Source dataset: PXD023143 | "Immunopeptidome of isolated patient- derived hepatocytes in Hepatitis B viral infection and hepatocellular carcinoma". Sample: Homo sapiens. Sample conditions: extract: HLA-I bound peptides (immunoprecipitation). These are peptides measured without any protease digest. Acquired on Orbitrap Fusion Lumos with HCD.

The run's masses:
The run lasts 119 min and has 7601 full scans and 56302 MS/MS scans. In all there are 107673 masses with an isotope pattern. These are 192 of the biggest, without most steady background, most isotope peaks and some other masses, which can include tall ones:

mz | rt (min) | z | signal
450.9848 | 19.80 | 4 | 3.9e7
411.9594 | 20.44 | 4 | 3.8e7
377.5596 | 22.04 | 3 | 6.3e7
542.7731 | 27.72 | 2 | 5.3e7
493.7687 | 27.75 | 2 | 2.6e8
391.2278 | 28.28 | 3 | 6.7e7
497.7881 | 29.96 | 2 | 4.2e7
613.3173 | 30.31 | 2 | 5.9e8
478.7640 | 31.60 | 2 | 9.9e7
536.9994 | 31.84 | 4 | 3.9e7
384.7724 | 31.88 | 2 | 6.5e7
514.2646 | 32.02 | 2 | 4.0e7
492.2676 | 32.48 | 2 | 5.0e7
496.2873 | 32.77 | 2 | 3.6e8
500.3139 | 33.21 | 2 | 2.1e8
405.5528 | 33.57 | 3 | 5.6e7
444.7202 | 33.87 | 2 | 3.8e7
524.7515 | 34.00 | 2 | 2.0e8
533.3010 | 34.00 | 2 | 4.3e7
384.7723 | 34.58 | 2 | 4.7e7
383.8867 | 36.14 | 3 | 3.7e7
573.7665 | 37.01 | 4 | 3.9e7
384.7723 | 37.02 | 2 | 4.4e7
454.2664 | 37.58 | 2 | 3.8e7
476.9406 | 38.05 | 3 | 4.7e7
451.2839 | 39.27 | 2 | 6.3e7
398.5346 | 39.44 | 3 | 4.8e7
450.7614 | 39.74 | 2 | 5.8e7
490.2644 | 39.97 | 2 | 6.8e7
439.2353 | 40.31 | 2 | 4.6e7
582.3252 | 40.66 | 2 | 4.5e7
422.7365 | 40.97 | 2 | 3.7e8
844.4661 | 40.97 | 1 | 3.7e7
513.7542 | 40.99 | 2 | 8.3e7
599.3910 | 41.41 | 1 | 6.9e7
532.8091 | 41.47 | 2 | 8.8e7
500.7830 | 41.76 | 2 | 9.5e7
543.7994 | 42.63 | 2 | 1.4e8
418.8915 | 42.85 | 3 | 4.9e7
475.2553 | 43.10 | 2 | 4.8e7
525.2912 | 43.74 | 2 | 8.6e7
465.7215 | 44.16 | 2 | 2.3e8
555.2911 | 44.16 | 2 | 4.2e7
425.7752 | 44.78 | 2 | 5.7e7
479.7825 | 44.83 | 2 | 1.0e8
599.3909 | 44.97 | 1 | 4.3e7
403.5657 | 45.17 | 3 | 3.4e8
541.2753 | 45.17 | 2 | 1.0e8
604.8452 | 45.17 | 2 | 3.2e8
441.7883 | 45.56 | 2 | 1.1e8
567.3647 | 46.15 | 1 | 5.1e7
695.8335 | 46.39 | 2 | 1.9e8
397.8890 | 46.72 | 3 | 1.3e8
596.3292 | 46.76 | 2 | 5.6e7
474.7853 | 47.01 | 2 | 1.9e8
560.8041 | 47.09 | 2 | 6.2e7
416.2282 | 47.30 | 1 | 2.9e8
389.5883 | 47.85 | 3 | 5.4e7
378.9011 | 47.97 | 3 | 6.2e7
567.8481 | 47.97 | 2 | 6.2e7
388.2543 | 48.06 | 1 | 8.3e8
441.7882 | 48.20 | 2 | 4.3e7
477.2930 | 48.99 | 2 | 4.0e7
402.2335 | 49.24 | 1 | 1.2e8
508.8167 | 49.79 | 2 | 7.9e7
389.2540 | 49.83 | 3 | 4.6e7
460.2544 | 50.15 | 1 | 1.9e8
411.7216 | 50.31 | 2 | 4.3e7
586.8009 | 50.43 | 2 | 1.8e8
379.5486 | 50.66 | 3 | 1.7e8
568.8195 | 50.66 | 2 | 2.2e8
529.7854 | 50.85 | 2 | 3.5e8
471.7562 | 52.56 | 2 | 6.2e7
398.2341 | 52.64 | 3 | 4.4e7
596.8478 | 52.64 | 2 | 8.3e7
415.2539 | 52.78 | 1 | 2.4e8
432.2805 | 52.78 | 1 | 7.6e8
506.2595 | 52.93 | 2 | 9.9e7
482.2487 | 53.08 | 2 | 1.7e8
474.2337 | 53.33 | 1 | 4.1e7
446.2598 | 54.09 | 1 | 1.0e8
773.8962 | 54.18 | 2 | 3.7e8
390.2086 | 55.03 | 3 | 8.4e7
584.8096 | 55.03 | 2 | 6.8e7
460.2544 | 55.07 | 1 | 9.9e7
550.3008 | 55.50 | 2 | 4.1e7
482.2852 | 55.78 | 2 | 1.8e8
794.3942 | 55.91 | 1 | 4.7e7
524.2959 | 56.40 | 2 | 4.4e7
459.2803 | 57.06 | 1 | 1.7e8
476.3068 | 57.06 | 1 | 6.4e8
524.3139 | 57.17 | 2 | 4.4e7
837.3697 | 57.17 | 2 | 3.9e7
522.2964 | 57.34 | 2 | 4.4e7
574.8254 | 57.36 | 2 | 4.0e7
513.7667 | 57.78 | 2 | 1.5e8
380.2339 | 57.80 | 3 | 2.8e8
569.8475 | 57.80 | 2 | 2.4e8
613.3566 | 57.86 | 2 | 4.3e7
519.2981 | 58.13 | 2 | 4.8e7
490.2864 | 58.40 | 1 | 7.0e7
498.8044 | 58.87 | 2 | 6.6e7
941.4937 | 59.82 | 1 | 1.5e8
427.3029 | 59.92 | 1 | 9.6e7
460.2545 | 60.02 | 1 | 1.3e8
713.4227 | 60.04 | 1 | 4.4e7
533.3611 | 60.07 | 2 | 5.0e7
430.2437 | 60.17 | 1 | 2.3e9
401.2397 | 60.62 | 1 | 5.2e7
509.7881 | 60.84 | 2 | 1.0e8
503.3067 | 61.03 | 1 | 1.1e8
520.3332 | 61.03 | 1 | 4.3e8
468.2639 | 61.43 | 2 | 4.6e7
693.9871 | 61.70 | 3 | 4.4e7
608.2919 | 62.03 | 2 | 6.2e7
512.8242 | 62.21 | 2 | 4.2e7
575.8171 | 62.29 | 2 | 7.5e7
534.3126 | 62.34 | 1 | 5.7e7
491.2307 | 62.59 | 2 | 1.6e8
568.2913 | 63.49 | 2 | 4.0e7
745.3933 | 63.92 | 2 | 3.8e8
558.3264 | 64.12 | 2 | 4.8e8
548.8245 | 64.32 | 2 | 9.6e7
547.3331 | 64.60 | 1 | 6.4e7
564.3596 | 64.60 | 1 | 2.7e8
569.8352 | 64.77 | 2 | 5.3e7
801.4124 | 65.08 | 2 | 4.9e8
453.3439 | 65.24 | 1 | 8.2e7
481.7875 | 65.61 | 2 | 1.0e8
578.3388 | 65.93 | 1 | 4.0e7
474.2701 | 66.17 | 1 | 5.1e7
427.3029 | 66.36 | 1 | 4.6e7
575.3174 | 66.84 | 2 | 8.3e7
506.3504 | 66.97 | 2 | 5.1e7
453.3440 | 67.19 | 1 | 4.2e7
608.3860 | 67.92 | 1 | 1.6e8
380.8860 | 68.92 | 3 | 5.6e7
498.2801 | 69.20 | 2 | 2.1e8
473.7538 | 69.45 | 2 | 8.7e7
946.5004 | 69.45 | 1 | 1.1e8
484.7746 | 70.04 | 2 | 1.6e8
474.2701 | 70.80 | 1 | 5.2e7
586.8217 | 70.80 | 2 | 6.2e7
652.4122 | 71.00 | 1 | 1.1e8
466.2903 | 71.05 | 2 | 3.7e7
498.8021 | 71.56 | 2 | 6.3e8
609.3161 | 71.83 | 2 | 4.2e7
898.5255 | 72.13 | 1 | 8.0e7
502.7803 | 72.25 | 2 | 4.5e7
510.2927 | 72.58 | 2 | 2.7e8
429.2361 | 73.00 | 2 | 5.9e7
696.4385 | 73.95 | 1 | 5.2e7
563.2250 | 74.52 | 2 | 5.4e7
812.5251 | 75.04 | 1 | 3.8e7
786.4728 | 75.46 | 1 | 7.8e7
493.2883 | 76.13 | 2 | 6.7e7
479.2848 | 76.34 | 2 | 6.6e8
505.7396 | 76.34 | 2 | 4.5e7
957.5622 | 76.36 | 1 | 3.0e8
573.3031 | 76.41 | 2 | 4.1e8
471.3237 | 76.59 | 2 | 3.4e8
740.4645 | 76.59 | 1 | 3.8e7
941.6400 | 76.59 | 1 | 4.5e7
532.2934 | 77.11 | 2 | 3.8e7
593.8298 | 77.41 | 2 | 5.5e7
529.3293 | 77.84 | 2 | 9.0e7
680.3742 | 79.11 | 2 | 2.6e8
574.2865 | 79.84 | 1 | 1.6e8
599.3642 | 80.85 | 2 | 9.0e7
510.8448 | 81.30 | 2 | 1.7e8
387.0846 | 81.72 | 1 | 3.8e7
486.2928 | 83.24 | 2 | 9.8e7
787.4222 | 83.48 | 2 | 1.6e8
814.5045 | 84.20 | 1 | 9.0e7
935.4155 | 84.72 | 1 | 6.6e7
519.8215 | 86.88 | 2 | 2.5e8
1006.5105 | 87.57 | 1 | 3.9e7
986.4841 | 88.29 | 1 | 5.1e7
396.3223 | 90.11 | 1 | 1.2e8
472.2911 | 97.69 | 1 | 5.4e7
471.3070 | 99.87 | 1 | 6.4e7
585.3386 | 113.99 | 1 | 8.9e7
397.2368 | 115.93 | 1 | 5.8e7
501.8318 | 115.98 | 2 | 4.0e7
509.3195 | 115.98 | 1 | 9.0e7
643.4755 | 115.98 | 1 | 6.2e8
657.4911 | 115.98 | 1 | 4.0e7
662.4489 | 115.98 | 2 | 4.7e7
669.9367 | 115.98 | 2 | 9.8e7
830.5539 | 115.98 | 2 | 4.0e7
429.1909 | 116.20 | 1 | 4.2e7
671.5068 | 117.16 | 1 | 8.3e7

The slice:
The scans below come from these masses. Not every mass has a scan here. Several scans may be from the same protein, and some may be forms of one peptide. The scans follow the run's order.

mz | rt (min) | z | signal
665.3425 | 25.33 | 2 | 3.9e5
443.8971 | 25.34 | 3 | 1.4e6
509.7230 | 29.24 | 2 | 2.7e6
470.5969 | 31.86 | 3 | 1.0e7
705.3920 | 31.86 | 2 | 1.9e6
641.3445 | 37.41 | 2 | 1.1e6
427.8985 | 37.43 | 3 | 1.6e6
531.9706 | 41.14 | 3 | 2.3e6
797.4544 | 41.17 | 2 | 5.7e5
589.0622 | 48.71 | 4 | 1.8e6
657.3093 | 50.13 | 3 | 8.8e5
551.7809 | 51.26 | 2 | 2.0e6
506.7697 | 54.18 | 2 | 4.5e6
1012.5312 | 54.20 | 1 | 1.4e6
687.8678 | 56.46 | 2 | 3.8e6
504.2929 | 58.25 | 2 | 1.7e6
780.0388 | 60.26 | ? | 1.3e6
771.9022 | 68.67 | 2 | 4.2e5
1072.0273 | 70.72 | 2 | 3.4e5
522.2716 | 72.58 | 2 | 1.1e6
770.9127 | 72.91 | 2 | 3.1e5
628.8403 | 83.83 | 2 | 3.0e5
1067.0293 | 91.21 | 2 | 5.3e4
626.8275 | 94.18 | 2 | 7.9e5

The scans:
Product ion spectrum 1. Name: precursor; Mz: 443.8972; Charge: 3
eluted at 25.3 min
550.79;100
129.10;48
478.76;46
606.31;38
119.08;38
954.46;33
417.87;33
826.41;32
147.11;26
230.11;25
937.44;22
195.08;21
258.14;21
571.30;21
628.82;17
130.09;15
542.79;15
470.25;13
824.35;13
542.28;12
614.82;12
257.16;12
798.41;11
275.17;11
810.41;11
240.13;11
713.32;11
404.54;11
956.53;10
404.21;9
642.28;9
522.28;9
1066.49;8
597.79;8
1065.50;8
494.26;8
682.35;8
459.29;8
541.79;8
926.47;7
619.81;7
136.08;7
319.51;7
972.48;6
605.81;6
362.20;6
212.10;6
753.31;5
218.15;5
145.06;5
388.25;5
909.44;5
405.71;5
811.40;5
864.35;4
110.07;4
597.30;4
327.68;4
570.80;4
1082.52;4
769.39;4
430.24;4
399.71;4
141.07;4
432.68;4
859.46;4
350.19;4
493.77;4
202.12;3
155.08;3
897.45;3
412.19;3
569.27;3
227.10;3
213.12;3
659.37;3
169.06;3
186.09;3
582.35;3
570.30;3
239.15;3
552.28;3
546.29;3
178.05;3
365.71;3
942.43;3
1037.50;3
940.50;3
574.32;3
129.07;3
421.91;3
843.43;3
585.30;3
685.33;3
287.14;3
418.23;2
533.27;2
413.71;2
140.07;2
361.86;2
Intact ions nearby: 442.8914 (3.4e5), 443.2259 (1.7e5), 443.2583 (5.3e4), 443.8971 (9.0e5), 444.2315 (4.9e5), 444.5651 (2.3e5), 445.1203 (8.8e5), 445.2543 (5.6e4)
Fragment assignments:
y1 147.11
y2 275.17
y3 388.25
y4 459.29
y5 574.32
y6^2 365.71
y7 859.46
y7^2 430.24
y8^2 478.76
y9^2 522.28
y10^2 550.79
y11^2 614.82
b2 230.11
b3 287.14
b9 942.43
y1-18 129.10
y1-17 130.09
y2-18 257.16
y2-17 258.14
y8-17^2 470.25
y10-18^2 541.79
y10-17^2 542.28
y11-18^2 605.81
y11-17^2 606.31
b2-18 212.10
b10-18 1037.50
a2 202.12
internal PERDA 569.27
internal PERDAL 682.35
Sequences that fit:
1. TQGSPERDALQK (99%)
Protein: Delta-1-pyrroline-5-carboxylate dehydrogenase, mitochondrial (ALDH4A1, P30038)

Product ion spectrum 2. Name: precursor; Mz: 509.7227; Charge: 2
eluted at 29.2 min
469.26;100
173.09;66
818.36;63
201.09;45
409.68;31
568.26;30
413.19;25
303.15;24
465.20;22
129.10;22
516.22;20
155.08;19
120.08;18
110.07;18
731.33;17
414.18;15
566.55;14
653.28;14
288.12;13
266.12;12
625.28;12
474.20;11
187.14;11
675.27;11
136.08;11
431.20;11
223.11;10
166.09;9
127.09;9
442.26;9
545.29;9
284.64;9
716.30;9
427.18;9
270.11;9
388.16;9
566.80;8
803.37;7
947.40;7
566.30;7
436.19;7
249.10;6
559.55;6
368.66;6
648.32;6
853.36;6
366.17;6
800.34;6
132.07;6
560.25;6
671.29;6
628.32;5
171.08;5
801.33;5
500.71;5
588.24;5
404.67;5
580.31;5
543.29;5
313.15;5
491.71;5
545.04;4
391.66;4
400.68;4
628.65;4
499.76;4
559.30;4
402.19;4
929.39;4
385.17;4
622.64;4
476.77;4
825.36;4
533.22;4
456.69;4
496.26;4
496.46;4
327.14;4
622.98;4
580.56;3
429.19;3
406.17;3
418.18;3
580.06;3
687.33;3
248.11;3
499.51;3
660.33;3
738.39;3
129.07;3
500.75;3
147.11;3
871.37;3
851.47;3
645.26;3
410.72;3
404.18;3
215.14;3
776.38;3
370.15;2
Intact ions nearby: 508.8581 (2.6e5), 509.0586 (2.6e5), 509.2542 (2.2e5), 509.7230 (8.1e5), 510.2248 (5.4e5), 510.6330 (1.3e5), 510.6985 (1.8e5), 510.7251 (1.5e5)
Fragment assignments:
y1 166.09
y2 303.15
y3 431.20
y4 568.26
y4^2 284.64
y5 731.33
y5^2 366.17
y6 818.36
y6^2 409.68
y7 947.40
y7^2 474.20
b2 201.09
b3 288.12
b5 588.24
b6 716.30
b7 853.36
b7^2 427.18
y3-17 414.18
y6-18 800.34
y6-17 801.33
y6-18^2 400.68
y7-18 929.39
y7-18^2 465.20
b3-18 270.11
b7-18^2 418.18
a2 173.09
a5 560.25
a7 825.36
p-18^2 500.71
internal HQ 266.12
internal SYH-18 370.15
internal SYH 388.16
internal YHQ 429.19
internal SYHQ 516.22
H immonium 110.07
F immonium 120.08
Y immonium 136.08
Sequences that fit:
1. AESYHQHF (99%)
Protein: Tumor necrosis factor alpha-induced protein 2 (TNFAIP2, Q03169)

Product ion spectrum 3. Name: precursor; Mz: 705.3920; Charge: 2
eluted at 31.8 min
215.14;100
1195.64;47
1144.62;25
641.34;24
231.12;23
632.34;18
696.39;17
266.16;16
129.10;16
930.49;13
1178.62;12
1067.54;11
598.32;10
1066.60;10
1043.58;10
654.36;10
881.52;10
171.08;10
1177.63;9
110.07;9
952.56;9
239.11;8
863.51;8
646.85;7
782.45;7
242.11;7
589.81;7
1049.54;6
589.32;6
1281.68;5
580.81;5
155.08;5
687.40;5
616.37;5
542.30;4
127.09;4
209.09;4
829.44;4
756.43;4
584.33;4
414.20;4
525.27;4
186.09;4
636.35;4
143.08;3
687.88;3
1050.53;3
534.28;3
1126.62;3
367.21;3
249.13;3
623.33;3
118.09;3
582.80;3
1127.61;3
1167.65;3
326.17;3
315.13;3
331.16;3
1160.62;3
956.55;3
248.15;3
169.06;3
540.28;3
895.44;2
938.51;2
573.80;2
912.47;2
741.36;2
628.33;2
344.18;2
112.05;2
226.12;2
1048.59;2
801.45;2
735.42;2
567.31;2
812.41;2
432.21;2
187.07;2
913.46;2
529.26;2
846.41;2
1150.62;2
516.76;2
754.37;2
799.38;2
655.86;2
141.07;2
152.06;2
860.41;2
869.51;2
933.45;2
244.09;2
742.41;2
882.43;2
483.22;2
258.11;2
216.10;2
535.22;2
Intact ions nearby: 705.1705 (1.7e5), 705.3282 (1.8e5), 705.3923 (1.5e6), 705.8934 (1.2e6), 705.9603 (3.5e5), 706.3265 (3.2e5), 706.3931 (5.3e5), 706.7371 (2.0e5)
Fragment assignments:
y1 118.09
y2 215.14
y3 344.18
y5 529.26
y6 628.33
y7 756.43
y8 869.51
y9 956.55
y10 1043.58
y11 1144.62
y12 1281.68
y12^2 641.34
b2 266.16
b3 367.21
b6 654.36
b7 782.45
b8 881.52
b9 952.56
b10 1066.60
b11 1195.64
b11^2 598.32
b12^2 646.85
y3-18 326.17
y11-18 1126.62
y11-17 1127.61
y12-18^2 632.34
b2-18 248.15
b2-17 249.13
b6-18 636.35
b8-18 863.51
b10-18 1048.59
b11-18 1177.63
b11-17 1178.62
b11-18^2 589.32
b11-17^2 589.81
a11 1167.65
p-18^2 696.39
internal AN 186.09
internal NE-28 216.10
internal HT 239.11
internal NE 244.09
internal ANE 315.13
internal VANE 414.20
H immonium 110.07
Sequences that fit:
1. KHTSSLKVANEPV (99%)
Protein: Delta-1-pyrroline-5-carboxylate dehydrogenase, mitochondrial (ALDH4A1, P30038)

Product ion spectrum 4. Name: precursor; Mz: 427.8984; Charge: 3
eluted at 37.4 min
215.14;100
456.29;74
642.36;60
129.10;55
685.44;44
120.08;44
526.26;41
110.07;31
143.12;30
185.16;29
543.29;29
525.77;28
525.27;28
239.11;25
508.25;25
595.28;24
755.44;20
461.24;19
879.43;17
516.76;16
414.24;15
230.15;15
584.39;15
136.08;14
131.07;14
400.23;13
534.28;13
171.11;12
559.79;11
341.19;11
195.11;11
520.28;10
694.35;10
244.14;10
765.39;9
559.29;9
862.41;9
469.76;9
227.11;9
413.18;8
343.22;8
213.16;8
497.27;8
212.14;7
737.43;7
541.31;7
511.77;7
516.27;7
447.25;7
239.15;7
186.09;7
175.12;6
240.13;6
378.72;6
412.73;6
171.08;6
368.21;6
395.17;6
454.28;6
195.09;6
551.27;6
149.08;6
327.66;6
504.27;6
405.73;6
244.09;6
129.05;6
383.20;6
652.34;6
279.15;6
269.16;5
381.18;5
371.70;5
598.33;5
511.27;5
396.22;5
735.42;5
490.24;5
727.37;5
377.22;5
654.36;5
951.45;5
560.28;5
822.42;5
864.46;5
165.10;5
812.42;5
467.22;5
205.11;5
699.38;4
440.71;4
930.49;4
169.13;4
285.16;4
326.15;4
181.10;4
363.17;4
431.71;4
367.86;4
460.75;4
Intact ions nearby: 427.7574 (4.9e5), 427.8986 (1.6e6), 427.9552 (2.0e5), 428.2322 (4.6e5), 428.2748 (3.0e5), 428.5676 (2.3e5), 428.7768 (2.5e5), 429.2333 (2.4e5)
Relative to scan 3, the neutral mass is about 128.10 Da lighter. The peaks in common include that scan's y2. Moved by the same mass, divided by the ion's charge: scan 3's b3 to 239.11 (b2 here), b6 to 526.26 (b5 here), b7 to 654.36 (b6 here), b11^2 to 534.28 (b10^2 here).
Fragment assignments:
y2 215.14
b2 239.11
b3 326.15
b4 413.18
b5 526.26
b6 654.36
b7^2 377.22
b8^2 412.73
b9^2 469.76
b10^2 534.28
b4-18 395.17
b5-18 508.25
b7-18 735.42
b7-18^2 368.21
b9-18^2 460.75
b9-17^2 461.24
b10-18^2 525.27
b10-17^2 525.77
internal VAN 285.16
H immonium 110.07
Sequences that fit:
1. HTSSLKVANEPV (99%)
Protein: Delta-1-pyrroline-5-carboxylate dehydrogenase, mitochondrial (ALDH4A1, P30038)

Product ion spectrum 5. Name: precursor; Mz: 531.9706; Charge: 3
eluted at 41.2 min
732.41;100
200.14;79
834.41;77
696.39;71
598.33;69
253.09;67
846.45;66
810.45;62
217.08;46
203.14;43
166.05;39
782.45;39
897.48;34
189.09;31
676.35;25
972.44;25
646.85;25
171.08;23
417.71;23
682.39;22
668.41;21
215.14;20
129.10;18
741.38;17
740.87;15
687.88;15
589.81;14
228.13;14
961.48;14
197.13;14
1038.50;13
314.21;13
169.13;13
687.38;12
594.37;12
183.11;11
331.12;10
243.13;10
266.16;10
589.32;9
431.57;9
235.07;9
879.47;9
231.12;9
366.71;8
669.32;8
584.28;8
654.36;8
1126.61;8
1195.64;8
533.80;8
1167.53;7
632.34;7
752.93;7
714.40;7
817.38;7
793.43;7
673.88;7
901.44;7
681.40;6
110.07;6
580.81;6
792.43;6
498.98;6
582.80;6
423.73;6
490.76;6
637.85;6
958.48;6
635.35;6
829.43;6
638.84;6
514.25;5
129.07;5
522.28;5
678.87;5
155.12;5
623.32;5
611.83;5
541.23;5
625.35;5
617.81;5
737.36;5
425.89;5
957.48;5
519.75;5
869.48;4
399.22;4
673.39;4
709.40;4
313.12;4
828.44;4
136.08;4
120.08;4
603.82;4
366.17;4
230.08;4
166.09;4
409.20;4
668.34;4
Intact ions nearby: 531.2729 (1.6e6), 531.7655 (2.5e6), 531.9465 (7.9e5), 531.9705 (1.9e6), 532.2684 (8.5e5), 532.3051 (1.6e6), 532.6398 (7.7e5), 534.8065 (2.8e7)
Relative to scan 3, this peptide measures about 184.12 Da heavier. The peaks in common include that scan's b2, b6, b7, b11, b11^2 and b12^2.
Fragment assignments:
y2 203.14
b2 266.16
b6 654.36
b7 782.45
b10^2 533.80
b11 1195.64
b11^2 598.33
b12^2 646.85
b13^2 696.39
b14^2 752.93
b11-18^2 589.32
b11-17^2 589.81
b12-18^2 637.85
b13-18^2 687.38
b13-17^2 687.88
H immonium 110.07
Sequences that fit:
1. KHTSSLKVANEPVLA (99%)
Protein: Delta-1-pyrroline-5-carboxylate dehydrogenase, mitochondrial (ALDH4A1, P30038)
Looks chimeric with: TDNPRLLSM[Oxidation] [z=2] - y1 166.05, b2 217.08, y2 253.09, b3 331.12, y3 366.17, b5 584.28, y5 635.35, y6 732.41, b7 810.45, y7 846.45, b8 897.48, y8 961.48

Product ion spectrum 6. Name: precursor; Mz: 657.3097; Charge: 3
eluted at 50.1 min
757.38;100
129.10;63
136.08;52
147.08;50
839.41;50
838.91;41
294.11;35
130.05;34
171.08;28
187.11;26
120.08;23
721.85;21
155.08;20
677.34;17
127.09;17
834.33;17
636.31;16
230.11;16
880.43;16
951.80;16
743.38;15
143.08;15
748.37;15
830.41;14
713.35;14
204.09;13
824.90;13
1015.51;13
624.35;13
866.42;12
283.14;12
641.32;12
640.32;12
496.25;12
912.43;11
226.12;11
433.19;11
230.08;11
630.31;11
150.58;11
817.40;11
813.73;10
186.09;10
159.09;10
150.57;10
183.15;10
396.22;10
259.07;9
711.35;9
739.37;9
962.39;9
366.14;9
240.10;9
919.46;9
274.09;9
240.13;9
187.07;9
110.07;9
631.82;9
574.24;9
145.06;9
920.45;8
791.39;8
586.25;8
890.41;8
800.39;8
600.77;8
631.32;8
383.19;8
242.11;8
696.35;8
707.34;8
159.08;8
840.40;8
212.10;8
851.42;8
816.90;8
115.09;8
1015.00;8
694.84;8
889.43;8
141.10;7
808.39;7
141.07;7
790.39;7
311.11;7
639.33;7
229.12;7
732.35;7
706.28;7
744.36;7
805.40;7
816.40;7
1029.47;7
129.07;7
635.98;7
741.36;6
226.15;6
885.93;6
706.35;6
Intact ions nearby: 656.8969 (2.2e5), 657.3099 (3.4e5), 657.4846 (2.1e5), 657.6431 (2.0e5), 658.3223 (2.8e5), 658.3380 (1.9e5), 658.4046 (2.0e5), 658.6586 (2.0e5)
Fragment assignments:
y1 147.08
y2 294.11
b4 496.25
b5 624.35
b11^2 640.32
b12^2 721.85
b13^2 757.38
b14^2 838.91
b15^2 912.43
y1-18 129.07
y1-17 130.05
y2-64 230.11
b2-18 240.13
b11-18^2 631.32
b13-18^2 748.37
p-64^3 635.98
internal PLGD 383.19
H immonium 110.07
Y immonium 136.08
W immonium 159.09
b11-18^2 iso1 631.82
b14^2 iso1 839.41
Sequences that fit:
1. KETHKPLGDWSYAYM[Oxidation]Q (90%)
Protein: Delta-1-pyrroline-5-carboxylate dehydrogenase, mitochondrial (ALDH4A1, P30038)

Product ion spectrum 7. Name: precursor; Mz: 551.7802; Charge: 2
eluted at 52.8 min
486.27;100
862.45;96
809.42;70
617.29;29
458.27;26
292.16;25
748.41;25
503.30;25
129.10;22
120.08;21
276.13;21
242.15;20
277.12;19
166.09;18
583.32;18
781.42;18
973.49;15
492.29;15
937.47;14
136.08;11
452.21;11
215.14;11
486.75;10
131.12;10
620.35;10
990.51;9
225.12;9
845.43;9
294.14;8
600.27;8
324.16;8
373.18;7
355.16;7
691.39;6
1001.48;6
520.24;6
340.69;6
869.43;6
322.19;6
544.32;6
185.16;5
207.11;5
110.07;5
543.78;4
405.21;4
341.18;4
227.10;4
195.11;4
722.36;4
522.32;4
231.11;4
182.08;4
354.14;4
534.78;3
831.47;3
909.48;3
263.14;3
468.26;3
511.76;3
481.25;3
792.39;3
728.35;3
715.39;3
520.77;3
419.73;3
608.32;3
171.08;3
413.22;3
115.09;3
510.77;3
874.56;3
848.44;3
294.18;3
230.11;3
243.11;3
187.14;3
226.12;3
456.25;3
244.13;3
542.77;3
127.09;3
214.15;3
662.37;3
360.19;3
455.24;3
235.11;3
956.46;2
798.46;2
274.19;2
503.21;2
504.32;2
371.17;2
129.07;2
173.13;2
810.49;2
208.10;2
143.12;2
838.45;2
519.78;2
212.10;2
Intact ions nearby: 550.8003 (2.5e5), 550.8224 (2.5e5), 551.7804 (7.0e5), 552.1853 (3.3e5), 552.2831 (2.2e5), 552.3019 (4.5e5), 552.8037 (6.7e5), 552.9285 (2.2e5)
Fragment assignments:
y1 166.09
y2 294.14
y4 520.24
y5 617.29
b3 373.18
b4 486.27
b5 583.32
b5^2 292.16
b6^2 340.69
b7 809.42
b7^2 405.21
b8 937.47
y2-18 276.13
y2-17 277.12
y4-17 503.21
y5-17 600.27
b4-18 468.26
b7-17 792.39
a4 458.27
a7 781.42
a8 909.48
p-18^2 542.77
internal PPE 324.16
internal PEQ 355.16
internal PPEQ 452.21
F immonium 120.08
Sequences that fit:
1. RESLPPEQF (99%)
Protein: Peroxisomal biogenesis factor 19 (PEX19, P40855)
Looks chimeric with: IQNGAQGIRF [z=2] - b2 242.15, y2 322.19, y4 492.29, y5 620.35, y6 691.39, y7 748.41, y8 862.45, y9 990.51

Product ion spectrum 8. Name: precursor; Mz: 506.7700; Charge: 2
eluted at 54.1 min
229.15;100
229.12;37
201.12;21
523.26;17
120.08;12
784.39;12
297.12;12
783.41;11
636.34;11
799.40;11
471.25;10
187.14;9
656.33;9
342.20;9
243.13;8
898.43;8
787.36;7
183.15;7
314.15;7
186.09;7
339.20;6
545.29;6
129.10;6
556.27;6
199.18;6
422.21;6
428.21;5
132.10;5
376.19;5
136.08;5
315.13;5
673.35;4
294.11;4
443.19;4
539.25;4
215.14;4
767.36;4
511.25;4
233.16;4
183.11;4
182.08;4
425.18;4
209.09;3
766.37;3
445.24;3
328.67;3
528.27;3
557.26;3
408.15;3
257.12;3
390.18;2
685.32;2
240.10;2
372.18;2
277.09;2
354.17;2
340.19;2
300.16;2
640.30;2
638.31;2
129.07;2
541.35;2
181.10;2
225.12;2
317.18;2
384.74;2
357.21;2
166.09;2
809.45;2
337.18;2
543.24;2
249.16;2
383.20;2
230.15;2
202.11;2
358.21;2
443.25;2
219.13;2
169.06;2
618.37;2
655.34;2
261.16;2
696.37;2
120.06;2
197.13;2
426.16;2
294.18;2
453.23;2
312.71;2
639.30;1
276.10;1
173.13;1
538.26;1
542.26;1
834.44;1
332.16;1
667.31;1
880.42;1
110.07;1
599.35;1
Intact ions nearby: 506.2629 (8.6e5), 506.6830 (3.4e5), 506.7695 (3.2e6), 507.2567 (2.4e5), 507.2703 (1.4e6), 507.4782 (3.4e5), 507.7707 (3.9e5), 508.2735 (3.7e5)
Fragment assignments:
y1 132.10
y2 229.15
y3 357.21
b2 229.12
b3 342.20
b4 471.25
b5 528.27
b6 656.33
b7 784.39
y3-18 339.20
y3-17 340.19
b4-18 453.23
b6-18 638.31
b6-17 639.30
b7-18 766.37
b7-17 767.36
a2 201.12
a4 443.25
internal GQ 186.09
internal EL-28 215.14
internal EL-18 225.12
internal EL 243.13
internal QQ 257.12
internal EGQ-18 297.12
internal LEG 300.16
internal GQQ 314.15
internal EGQ 315.13
internal ELE-18 354.17
internal ELE 372.18
internal LEGQ 428.21
internal EGQQ 443.19
Sequences that fit:
1. VELEGQQPI (99%)
Protein: Delta-1-pyrroline-5-carboxylate dehydrogenase, mitochondrial (ALDH4A1, P30038)

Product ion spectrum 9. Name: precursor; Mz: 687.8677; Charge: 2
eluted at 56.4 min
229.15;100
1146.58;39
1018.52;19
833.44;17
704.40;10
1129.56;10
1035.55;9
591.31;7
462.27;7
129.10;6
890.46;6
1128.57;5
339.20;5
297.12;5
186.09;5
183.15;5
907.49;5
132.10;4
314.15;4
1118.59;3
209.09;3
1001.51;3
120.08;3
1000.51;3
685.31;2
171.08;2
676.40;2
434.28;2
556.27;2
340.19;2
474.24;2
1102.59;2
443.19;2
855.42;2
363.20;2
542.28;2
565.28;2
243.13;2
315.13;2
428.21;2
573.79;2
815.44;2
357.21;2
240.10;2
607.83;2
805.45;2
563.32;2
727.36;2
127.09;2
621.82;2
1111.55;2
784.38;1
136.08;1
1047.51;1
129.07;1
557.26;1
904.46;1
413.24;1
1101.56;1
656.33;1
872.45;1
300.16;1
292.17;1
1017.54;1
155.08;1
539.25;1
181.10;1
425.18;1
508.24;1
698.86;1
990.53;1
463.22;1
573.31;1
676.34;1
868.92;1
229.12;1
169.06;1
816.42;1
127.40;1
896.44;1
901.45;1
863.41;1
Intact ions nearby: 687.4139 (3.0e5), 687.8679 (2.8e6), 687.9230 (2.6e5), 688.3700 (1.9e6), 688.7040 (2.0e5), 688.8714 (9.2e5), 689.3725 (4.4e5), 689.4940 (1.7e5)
Compared with scan 8, this peptide measures about 362.20 Da heavier. Shared peaks include that scan's y1, y2 and y3. Moved by the same mass: that scan's b2 to 591.31 (b5 here), b3 to 704.40 (b6 here), b4 to 833.44 (b7 here), b5 to 890.46 (b8 here), b6 to 1018.52 (b9 here).
Fragment assignments:
y1 132.10
y2 229.15
y3 357.21
b2 292.17
b3 363.20
b4 462.27
b5 591.31
b6 704.40
b7 833.44
b8 890.46
b9 1018.52
b10 1146.58
b10^2 573.79
y3-18 339.20
y3-17 340.19
y8-17 896.44
b5-18 573.31
b8-18 872.45
b9-18 1000.51
b10-18 1128.57
b10-17 1129.56
b10-17^2 565.28
a4 434.28
a5 563.32
a6 676.40
a9 990.53
a10 1118.59
internal GQ 186.09
internal VE 229.12
internal EL 243.13
internal EGQ-18 297.12
internal AVE 300.16
internal GQQ 314.15
internal EGQ 315.13
internal AVEL 413.24
internal LEGQ 428.21
internal EGQQ 443.19
internal YAVE 463.22
Y immonium 136.08
b9-18 iso1 1001.51
Sequences that fit:
1. KYAVELEGQQPI (99%)
Protein: Delta-1-pyrroline-5-carboxylate dehydrogenase, mitochondrial (ALDH4A1, P30038)

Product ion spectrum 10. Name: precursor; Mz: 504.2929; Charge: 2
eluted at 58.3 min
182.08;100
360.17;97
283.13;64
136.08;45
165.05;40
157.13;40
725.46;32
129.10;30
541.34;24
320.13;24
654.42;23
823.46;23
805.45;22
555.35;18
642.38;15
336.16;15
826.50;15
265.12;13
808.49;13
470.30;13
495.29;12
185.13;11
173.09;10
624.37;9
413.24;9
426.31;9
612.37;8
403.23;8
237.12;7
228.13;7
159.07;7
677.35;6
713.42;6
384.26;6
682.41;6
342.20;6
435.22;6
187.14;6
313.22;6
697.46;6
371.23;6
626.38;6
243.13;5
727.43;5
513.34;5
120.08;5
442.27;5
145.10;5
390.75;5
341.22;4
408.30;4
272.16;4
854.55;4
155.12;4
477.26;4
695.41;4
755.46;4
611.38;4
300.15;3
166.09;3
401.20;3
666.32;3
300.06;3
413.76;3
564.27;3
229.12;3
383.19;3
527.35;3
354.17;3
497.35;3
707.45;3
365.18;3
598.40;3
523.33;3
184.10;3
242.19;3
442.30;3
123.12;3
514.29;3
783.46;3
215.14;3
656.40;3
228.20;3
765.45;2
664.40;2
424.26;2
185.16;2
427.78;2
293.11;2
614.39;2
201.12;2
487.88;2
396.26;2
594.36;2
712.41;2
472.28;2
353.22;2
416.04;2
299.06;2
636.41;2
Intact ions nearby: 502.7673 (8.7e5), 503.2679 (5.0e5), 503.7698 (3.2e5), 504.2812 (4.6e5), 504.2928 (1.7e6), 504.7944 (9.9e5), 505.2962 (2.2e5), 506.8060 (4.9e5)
Fragment assignments:
y1 182.08
y2 283.13
y3 354.17
y7 823.46
b2 185.13
b3 313.22
b4 426.31
b5 555.35
b6 654.42
b7 725.46
b8 826.50
b8^2 413.76
y2-18 265.12
y3-18 336.16
y4-18 435.22
y5-18 564.27
y6-18 677.35
y7-18 805.45
y7-18^2 403.23
b4-18 408.30
b6-18 636.41
b7-18 707.45
b8-18 808.49
a2 157.13
a5 527.35
a7 697.46
p-18^2 495.29
internal AT-28 145.10
internal AT 173.09
internal EV-28 201.12
internal IE-28 215.14
internal EV 229.12
internal IK 242.19
internal IE 243.13
internal VAT 272.16
internal EVA 300.15
internal IEV 342.20
internal KIE-18 353.22
internal KIE 371.23
internal EVAT 401.20
internal IEVA 413.24
internal KIEV 470.30
Y immonium 136.08
Sequences that fit:
1. AIKIEVATY (99%)
Protein: Tumor necrosis factor alpha-induced protein 2 (TNFAIP2, Q03169)

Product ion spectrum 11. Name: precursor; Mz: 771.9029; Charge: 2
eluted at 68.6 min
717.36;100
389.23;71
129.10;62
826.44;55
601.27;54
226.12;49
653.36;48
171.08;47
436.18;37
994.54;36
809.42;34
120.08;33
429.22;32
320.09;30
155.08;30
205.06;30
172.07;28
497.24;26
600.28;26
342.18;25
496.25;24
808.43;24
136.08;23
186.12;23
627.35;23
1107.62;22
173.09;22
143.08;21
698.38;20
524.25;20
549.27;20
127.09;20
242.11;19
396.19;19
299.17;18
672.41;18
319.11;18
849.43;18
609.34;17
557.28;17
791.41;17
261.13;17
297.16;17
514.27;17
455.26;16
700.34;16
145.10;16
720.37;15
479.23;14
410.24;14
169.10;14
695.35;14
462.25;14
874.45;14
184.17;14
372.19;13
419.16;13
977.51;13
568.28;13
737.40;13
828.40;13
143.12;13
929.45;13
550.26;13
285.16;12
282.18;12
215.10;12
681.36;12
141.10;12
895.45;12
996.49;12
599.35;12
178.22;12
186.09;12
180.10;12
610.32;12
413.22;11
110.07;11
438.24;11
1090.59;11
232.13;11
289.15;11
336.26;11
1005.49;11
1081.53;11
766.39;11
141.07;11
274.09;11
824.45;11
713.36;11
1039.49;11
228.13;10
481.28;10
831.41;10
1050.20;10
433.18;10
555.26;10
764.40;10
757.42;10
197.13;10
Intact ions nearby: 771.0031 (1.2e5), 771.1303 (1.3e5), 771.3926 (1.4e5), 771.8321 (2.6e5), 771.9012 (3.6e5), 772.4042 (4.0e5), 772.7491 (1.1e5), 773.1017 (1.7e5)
Fragment assignments:
y2 232.13
y3 289.15
y4 436.18
y5 549.27
y7 717.36
b2 173.09
b6 514.27
b7 627.35
b8 698.38
b10 826.44
b13 1107.62
y2-17 215.10
y4-64 372.19
y4-17 419.16
y7-64 653.36
b2-18 155.08
b6-18 496.25
b6-17 497.24
b7-18 609.34
b7-17 610.32
b8-17 681.36
b9-18 737.40
b10-18 808.43
b10-17 809.42
b12-17 977.51
b13-17 1090.59
a2 145.10
a7 599.35
internal GAP 226.12
internal IGG 228.13
internal PAL 282.18
internal GNL 285.16
internal AGAP 297.16
internal NLA 299.17
internal M[Oxidation]GN 319.11
internal IGGN 342.18
internal PALM[Oxidation] 429.22
internal PALM[Oxidation]GN 600.28
Sequences that fit:
1. TAIGGNLAGAPALM[Oxidation]GNV (99%)
Protein: Delta-1-pyrroline-5-carboxylate dehydrogenase, mitochondrial (ALDH4A1, P30038)

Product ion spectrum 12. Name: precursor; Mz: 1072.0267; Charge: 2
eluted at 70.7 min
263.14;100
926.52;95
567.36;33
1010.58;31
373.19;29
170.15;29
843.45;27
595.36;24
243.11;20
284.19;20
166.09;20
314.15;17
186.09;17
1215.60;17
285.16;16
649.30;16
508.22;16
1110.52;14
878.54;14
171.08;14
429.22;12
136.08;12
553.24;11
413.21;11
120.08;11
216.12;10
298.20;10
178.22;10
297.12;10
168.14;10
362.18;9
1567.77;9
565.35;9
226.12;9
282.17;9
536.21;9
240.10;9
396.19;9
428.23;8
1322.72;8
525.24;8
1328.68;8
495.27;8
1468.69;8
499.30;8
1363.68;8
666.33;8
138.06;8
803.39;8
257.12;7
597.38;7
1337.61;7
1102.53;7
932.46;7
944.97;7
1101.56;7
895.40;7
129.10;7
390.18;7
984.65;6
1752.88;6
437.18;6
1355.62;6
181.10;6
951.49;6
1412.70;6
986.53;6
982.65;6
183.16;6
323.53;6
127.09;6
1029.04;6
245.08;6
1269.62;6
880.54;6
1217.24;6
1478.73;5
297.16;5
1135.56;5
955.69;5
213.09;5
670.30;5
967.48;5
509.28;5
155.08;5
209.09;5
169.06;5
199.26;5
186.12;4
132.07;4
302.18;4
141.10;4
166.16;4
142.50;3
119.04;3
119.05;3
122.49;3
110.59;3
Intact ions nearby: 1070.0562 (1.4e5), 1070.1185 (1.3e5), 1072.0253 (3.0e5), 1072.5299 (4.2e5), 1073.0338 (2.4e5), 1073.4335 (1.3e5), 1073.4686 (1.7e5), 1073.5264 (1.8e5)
Fragment assignments:
y1 166.09
y2 263.14
y13 1363.68
b3 243.11
b4 390.18
b5 553.24
b6 666.33
b8 895.40
b10 1110.52
b13 1355.62
b14 1468.69
b15 1567.77
y3-18 373.19
b5-17 536.21
b6-17 649.30
b13-18 1337.61
a4 362.18
a5 525.24
internal VGQ 285.16
internal GQQ 314.15
internal VGQQ 413.21
F immonium 120.08
Y immonium 136.08
Sequences that fit:
1. AGNFYINDKSTGSIVGQQPF (98%)
Protein: Delta-1-pyrroline-5-carboxylate dehydrogenase, mitochondrial (ALDH4A1, P30038)

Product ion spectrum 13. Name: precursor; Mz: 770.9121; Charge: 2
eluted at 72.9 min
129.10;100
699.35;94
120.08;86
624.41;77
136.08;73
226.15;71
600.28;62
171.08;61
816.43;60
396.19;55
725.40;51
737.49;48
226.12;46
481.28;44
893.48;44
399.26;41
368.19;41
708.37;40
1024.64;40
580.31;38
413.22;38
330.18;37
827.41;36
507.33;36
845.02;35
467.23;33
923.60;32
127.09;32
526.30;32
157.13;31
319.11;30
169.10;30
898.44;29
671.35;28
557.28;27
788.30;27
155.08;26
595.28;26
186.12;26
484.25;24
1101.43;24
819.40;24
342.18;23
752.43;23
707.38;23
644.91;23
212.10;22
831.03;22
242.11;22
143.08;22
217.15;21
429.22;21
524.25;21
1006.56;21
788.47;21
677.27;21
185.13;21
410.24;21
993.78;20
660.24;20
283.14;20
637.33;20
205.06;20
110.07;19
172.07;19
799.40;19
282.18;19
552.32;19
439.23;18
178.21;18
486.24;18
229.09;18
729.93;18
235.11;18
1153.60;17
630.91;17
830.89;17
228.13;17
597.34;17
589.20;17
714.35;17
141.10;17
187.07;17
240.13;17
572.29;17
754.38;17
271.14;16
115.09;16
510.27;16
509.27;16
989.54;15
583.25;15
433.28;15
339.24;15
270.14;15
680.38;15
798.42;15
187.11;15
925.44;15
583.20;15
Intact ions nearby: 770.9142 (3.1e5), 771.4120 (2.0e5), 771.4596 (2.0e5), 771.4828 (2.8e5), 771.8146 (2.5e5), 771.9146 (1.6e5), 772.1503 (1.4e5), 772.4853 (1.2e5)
Fragment assignments:
y2 217.15
y8 816.43
b2 185.13
b5 413.22
b6 526.30
b7 597.34
b9 725.40
b11 893.48
b12 1006.56
b13 1153.60
y8-64 752.43
y8-17 799.40
b5-17 396.19
b6-17 509.27
b7-17 580.31
b8-17 637.33
b9-18 707.38
b9-17 708.37
b12-17 989.54
a2 157.13
Sequences that fit:
1. AIGGNLAGAPALM[Oxidation]GNVV (99%)
Protein: Delta-1-pyrroline-5-carboxylate dehydrogenase, mitochondrial (ALDH4A1, P30038)
Looks chimeric with: FSLIKKGKATTITSVLPKPALV [z=3] - b2 235.11, y4 399.26, y6 624.41, y7 737.49, y9 923.60, y10 1024.64

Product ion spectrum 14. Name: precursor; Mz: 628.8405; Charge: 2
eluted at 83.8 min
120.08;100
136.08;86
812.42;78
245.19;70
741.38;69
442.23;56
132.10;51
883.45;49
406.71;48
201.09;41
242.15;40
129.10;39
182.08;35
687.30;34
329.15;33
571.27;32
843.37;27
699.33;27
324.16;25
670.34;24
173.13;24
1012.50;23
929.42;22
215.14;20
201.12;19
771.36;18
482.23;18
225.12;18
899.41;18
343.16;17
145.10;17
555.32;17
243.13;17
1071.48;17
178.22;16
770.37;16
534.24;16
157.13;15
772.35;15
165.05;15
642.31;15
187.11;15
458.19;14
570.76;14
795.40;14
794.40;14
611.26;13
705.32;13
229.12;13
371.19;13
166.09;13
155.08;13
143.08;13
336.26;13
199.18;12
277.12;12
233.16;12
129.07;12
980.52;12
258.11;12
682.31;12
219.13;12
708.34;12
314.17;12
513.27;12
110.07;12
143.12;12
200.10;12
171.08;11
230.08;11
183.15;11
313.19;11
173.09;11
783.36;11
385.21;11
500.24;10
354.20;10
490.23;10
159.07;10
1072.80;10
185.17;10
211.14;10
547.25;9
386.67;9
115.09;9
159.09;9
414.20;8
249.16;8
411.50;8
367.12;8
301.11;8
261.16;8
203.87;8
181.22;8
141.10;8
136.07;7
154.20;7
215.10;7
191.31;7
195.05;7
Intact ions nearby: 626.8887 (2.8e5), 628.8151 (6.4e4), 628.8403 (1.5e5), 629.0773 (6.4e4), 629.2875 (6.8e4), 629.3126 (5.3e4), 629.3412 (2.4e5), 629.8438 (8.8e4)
Fragment assignments:
y1 132.10
y2 245.19
b2 242.15
b3 313.19
b4 442.23
b5 555.32
b6 670.34
b7 741.38
b8 812.42
b9 883.45
b10 1012.50
b2-17 225.12
b8-18 794.40
b8-17 795.40
internal DAA 258.11
internal AEI 314.17
internal QAE 329.15
internal AAAE 343.16
internal IDAA 371.19
internal AAEL 385.21
Sequences that fit:
1. IQAEIDAAAELI (99%)
Protein: Delta-1-pyrroline-5-carboxylate dehydrogenase, mitochondrial (ALDH4A1, P30038)

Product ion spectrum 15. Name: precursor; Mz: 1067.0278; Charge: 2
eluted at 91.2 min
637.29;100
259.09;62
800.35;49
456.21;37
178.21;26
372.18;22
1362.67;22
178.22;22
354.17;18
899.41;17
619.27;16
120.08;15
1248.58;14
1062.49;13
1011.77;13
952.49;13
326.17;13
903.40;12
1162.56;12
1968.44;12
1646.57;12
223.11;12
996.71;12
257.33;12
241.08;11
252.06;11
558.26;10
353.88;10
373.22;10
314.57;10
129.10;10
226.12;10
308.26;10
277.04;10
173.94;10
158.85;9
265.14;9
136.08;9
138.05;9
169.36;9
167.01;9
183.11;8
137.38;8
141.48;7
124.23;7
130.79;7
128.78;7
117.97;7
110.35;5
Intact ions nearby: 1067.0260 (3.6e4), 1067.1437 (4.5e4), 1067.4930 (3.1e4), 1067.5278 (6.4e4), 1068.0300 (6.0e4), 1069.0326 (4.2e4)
Fragment assignments:
y5 637.29
y6 800.35
y7 899.41
y8 1062.49
y10 1248.58
b2 259.09
b3 372.18
y5-18 619.27
b2-18 241.08
b3-18 354.17
b5-18 558.26
internal PDDK 456.21
F immonium 120.08
Y immonium 136.08
Sequences that fit:
1. EEIFGPVLSVYVYPDDKY (90%)
Protein: Delta-1-pyrroline-5-carboxylate dehydrogenase, mitochondrial (ALDH4A1, P30038)

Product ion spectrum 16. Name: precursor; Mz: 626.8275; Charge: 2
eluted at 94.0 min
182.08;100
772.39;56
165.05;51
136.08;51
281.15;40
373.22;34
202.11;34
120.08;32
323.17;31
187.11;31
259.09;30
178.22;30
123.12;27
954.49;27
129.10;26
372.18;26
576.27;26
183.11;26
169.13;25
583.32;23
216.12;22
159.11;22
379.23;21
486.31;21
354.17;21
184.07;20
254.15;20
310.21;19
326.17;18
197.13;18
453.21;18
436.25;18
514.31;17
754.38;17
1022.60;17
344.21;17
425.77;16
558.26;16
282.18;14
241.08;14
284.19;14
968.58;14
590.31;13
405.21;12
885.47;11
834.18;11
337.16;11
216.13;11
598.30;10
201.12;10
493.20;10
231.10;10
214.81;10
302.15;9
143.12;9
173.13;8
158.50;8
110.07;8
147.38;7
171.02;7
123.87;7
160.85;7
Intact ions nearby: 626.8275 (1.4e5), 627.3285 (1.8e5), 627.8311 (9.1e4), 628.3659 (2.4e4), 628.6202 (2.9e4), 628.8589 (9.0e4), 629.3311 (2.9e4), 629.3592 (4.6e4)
Against scan 15, this peptide measures about 880.40 Da lighter. Recurring here: that scan's b2 and b3. Moved by the same mass: scan 15's y8 to 182.08 (y1 here).
Fragment assignments:
y1 182.08
y2 281.15
b2 259.09
b3 372.18
b5 576.27
b7 772.39
b8 885.47
b2-18 241.08
b3-18 354.17
b5-18 558.26
b7-18 754.38
b9-18 954.49
a2 231.10
internal GPV 254.15
internal FGP 302.15
internal PVL 310.21
F immonium 120.08
Y immonium 136.08
Sequences that fit:
1. EEIFGPVLSVY (99%)
Protein: Delta-1-pyrroline-5-carboxylate dehydrogenase, mitochondrial (ALDH4A1, P30038)

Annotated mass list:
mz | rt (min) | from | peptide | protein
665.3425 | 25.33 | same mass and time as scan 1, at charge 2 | TQGSPERDALQK | ALDH4A1
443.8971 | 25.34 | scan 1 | TQGSPERDALQK | ALDH4A1
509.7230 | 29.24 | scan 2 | AESYHQHF | TNFAIP2
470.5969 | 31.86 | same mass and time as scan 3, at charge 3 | KHTSSLKVANEPV | ALDH4A1
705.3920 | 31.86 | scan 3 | KHTSSLKVANEPV | ALDH4A1
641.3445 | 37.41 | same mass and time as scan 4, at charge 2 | HTSSLKVANEPV | ALDH4A1
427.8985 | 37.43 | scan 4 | HTSSLKVANEPV | ALDH4A1
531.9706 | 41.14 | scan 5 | KHTSSLKVANEPVLA | ALDH4A1
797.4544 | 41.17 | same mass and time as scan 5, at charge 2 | KHTSSLKVANEPVLA | ALDH4A1
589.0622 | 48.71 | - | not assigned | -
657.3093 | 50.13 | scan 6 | KETHKPLGDWSYAYM[Oxidation]Q | ALDH4A1
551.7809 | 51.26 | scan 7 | RESLPPEQF | PEX19
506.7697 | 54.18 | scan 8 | VELEGQQPI | ALDH4A1
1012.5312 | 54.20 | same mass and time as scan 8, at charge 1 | VELEGQQPI | ALDH4A1
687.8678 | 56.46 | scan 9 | KYAVELEGQQPI | ALDH4A1
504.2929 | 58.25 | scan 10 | AIKIEVATY | TNFAIP2
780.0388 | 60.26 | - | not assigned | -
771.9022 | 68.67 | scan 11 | TAIGGNLAGAPALM[Oxidation]GNV | ALDH4A1
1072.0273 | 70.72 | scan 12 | AGNFYINDKSTGSIVGQQPF | ALDH4A1
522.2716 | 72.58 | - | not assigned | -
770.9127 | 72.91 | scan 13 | AIGGNLAGAPALM[Oxidation]GNVV | ALDH4A1
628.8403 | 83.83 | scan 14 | IQAEIDAAAELI | ALDH4A1
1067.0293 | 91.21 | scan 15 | EEIFGPVLSVYVYPDDKY | ALDH4A1
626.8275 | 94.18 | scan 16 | EEIFGPVLSVY | ALDH4A1

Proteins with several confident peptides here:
- Scans 1, 3, 4, 5, 6, 8, 9, 11, 12, 13, 14, 15 and 16: 13 peptides of Delta-1-pyrroline-5-carboxylate dehydrogenase, mitochondrial (ALDH4A1, P30038). These scans cover residues 25-39, 41-52, 156-167, 175-186, 213-230, 446-463, 501-520 and 548-563 of its 563 residues.
- Scans 2 and 10: 2 peptides of Tumor necrosis factor alpha-induced protein 2 (TNFAIP2, Q03169). These scans cover residues 250-257 and 592-600 of its 654 residues.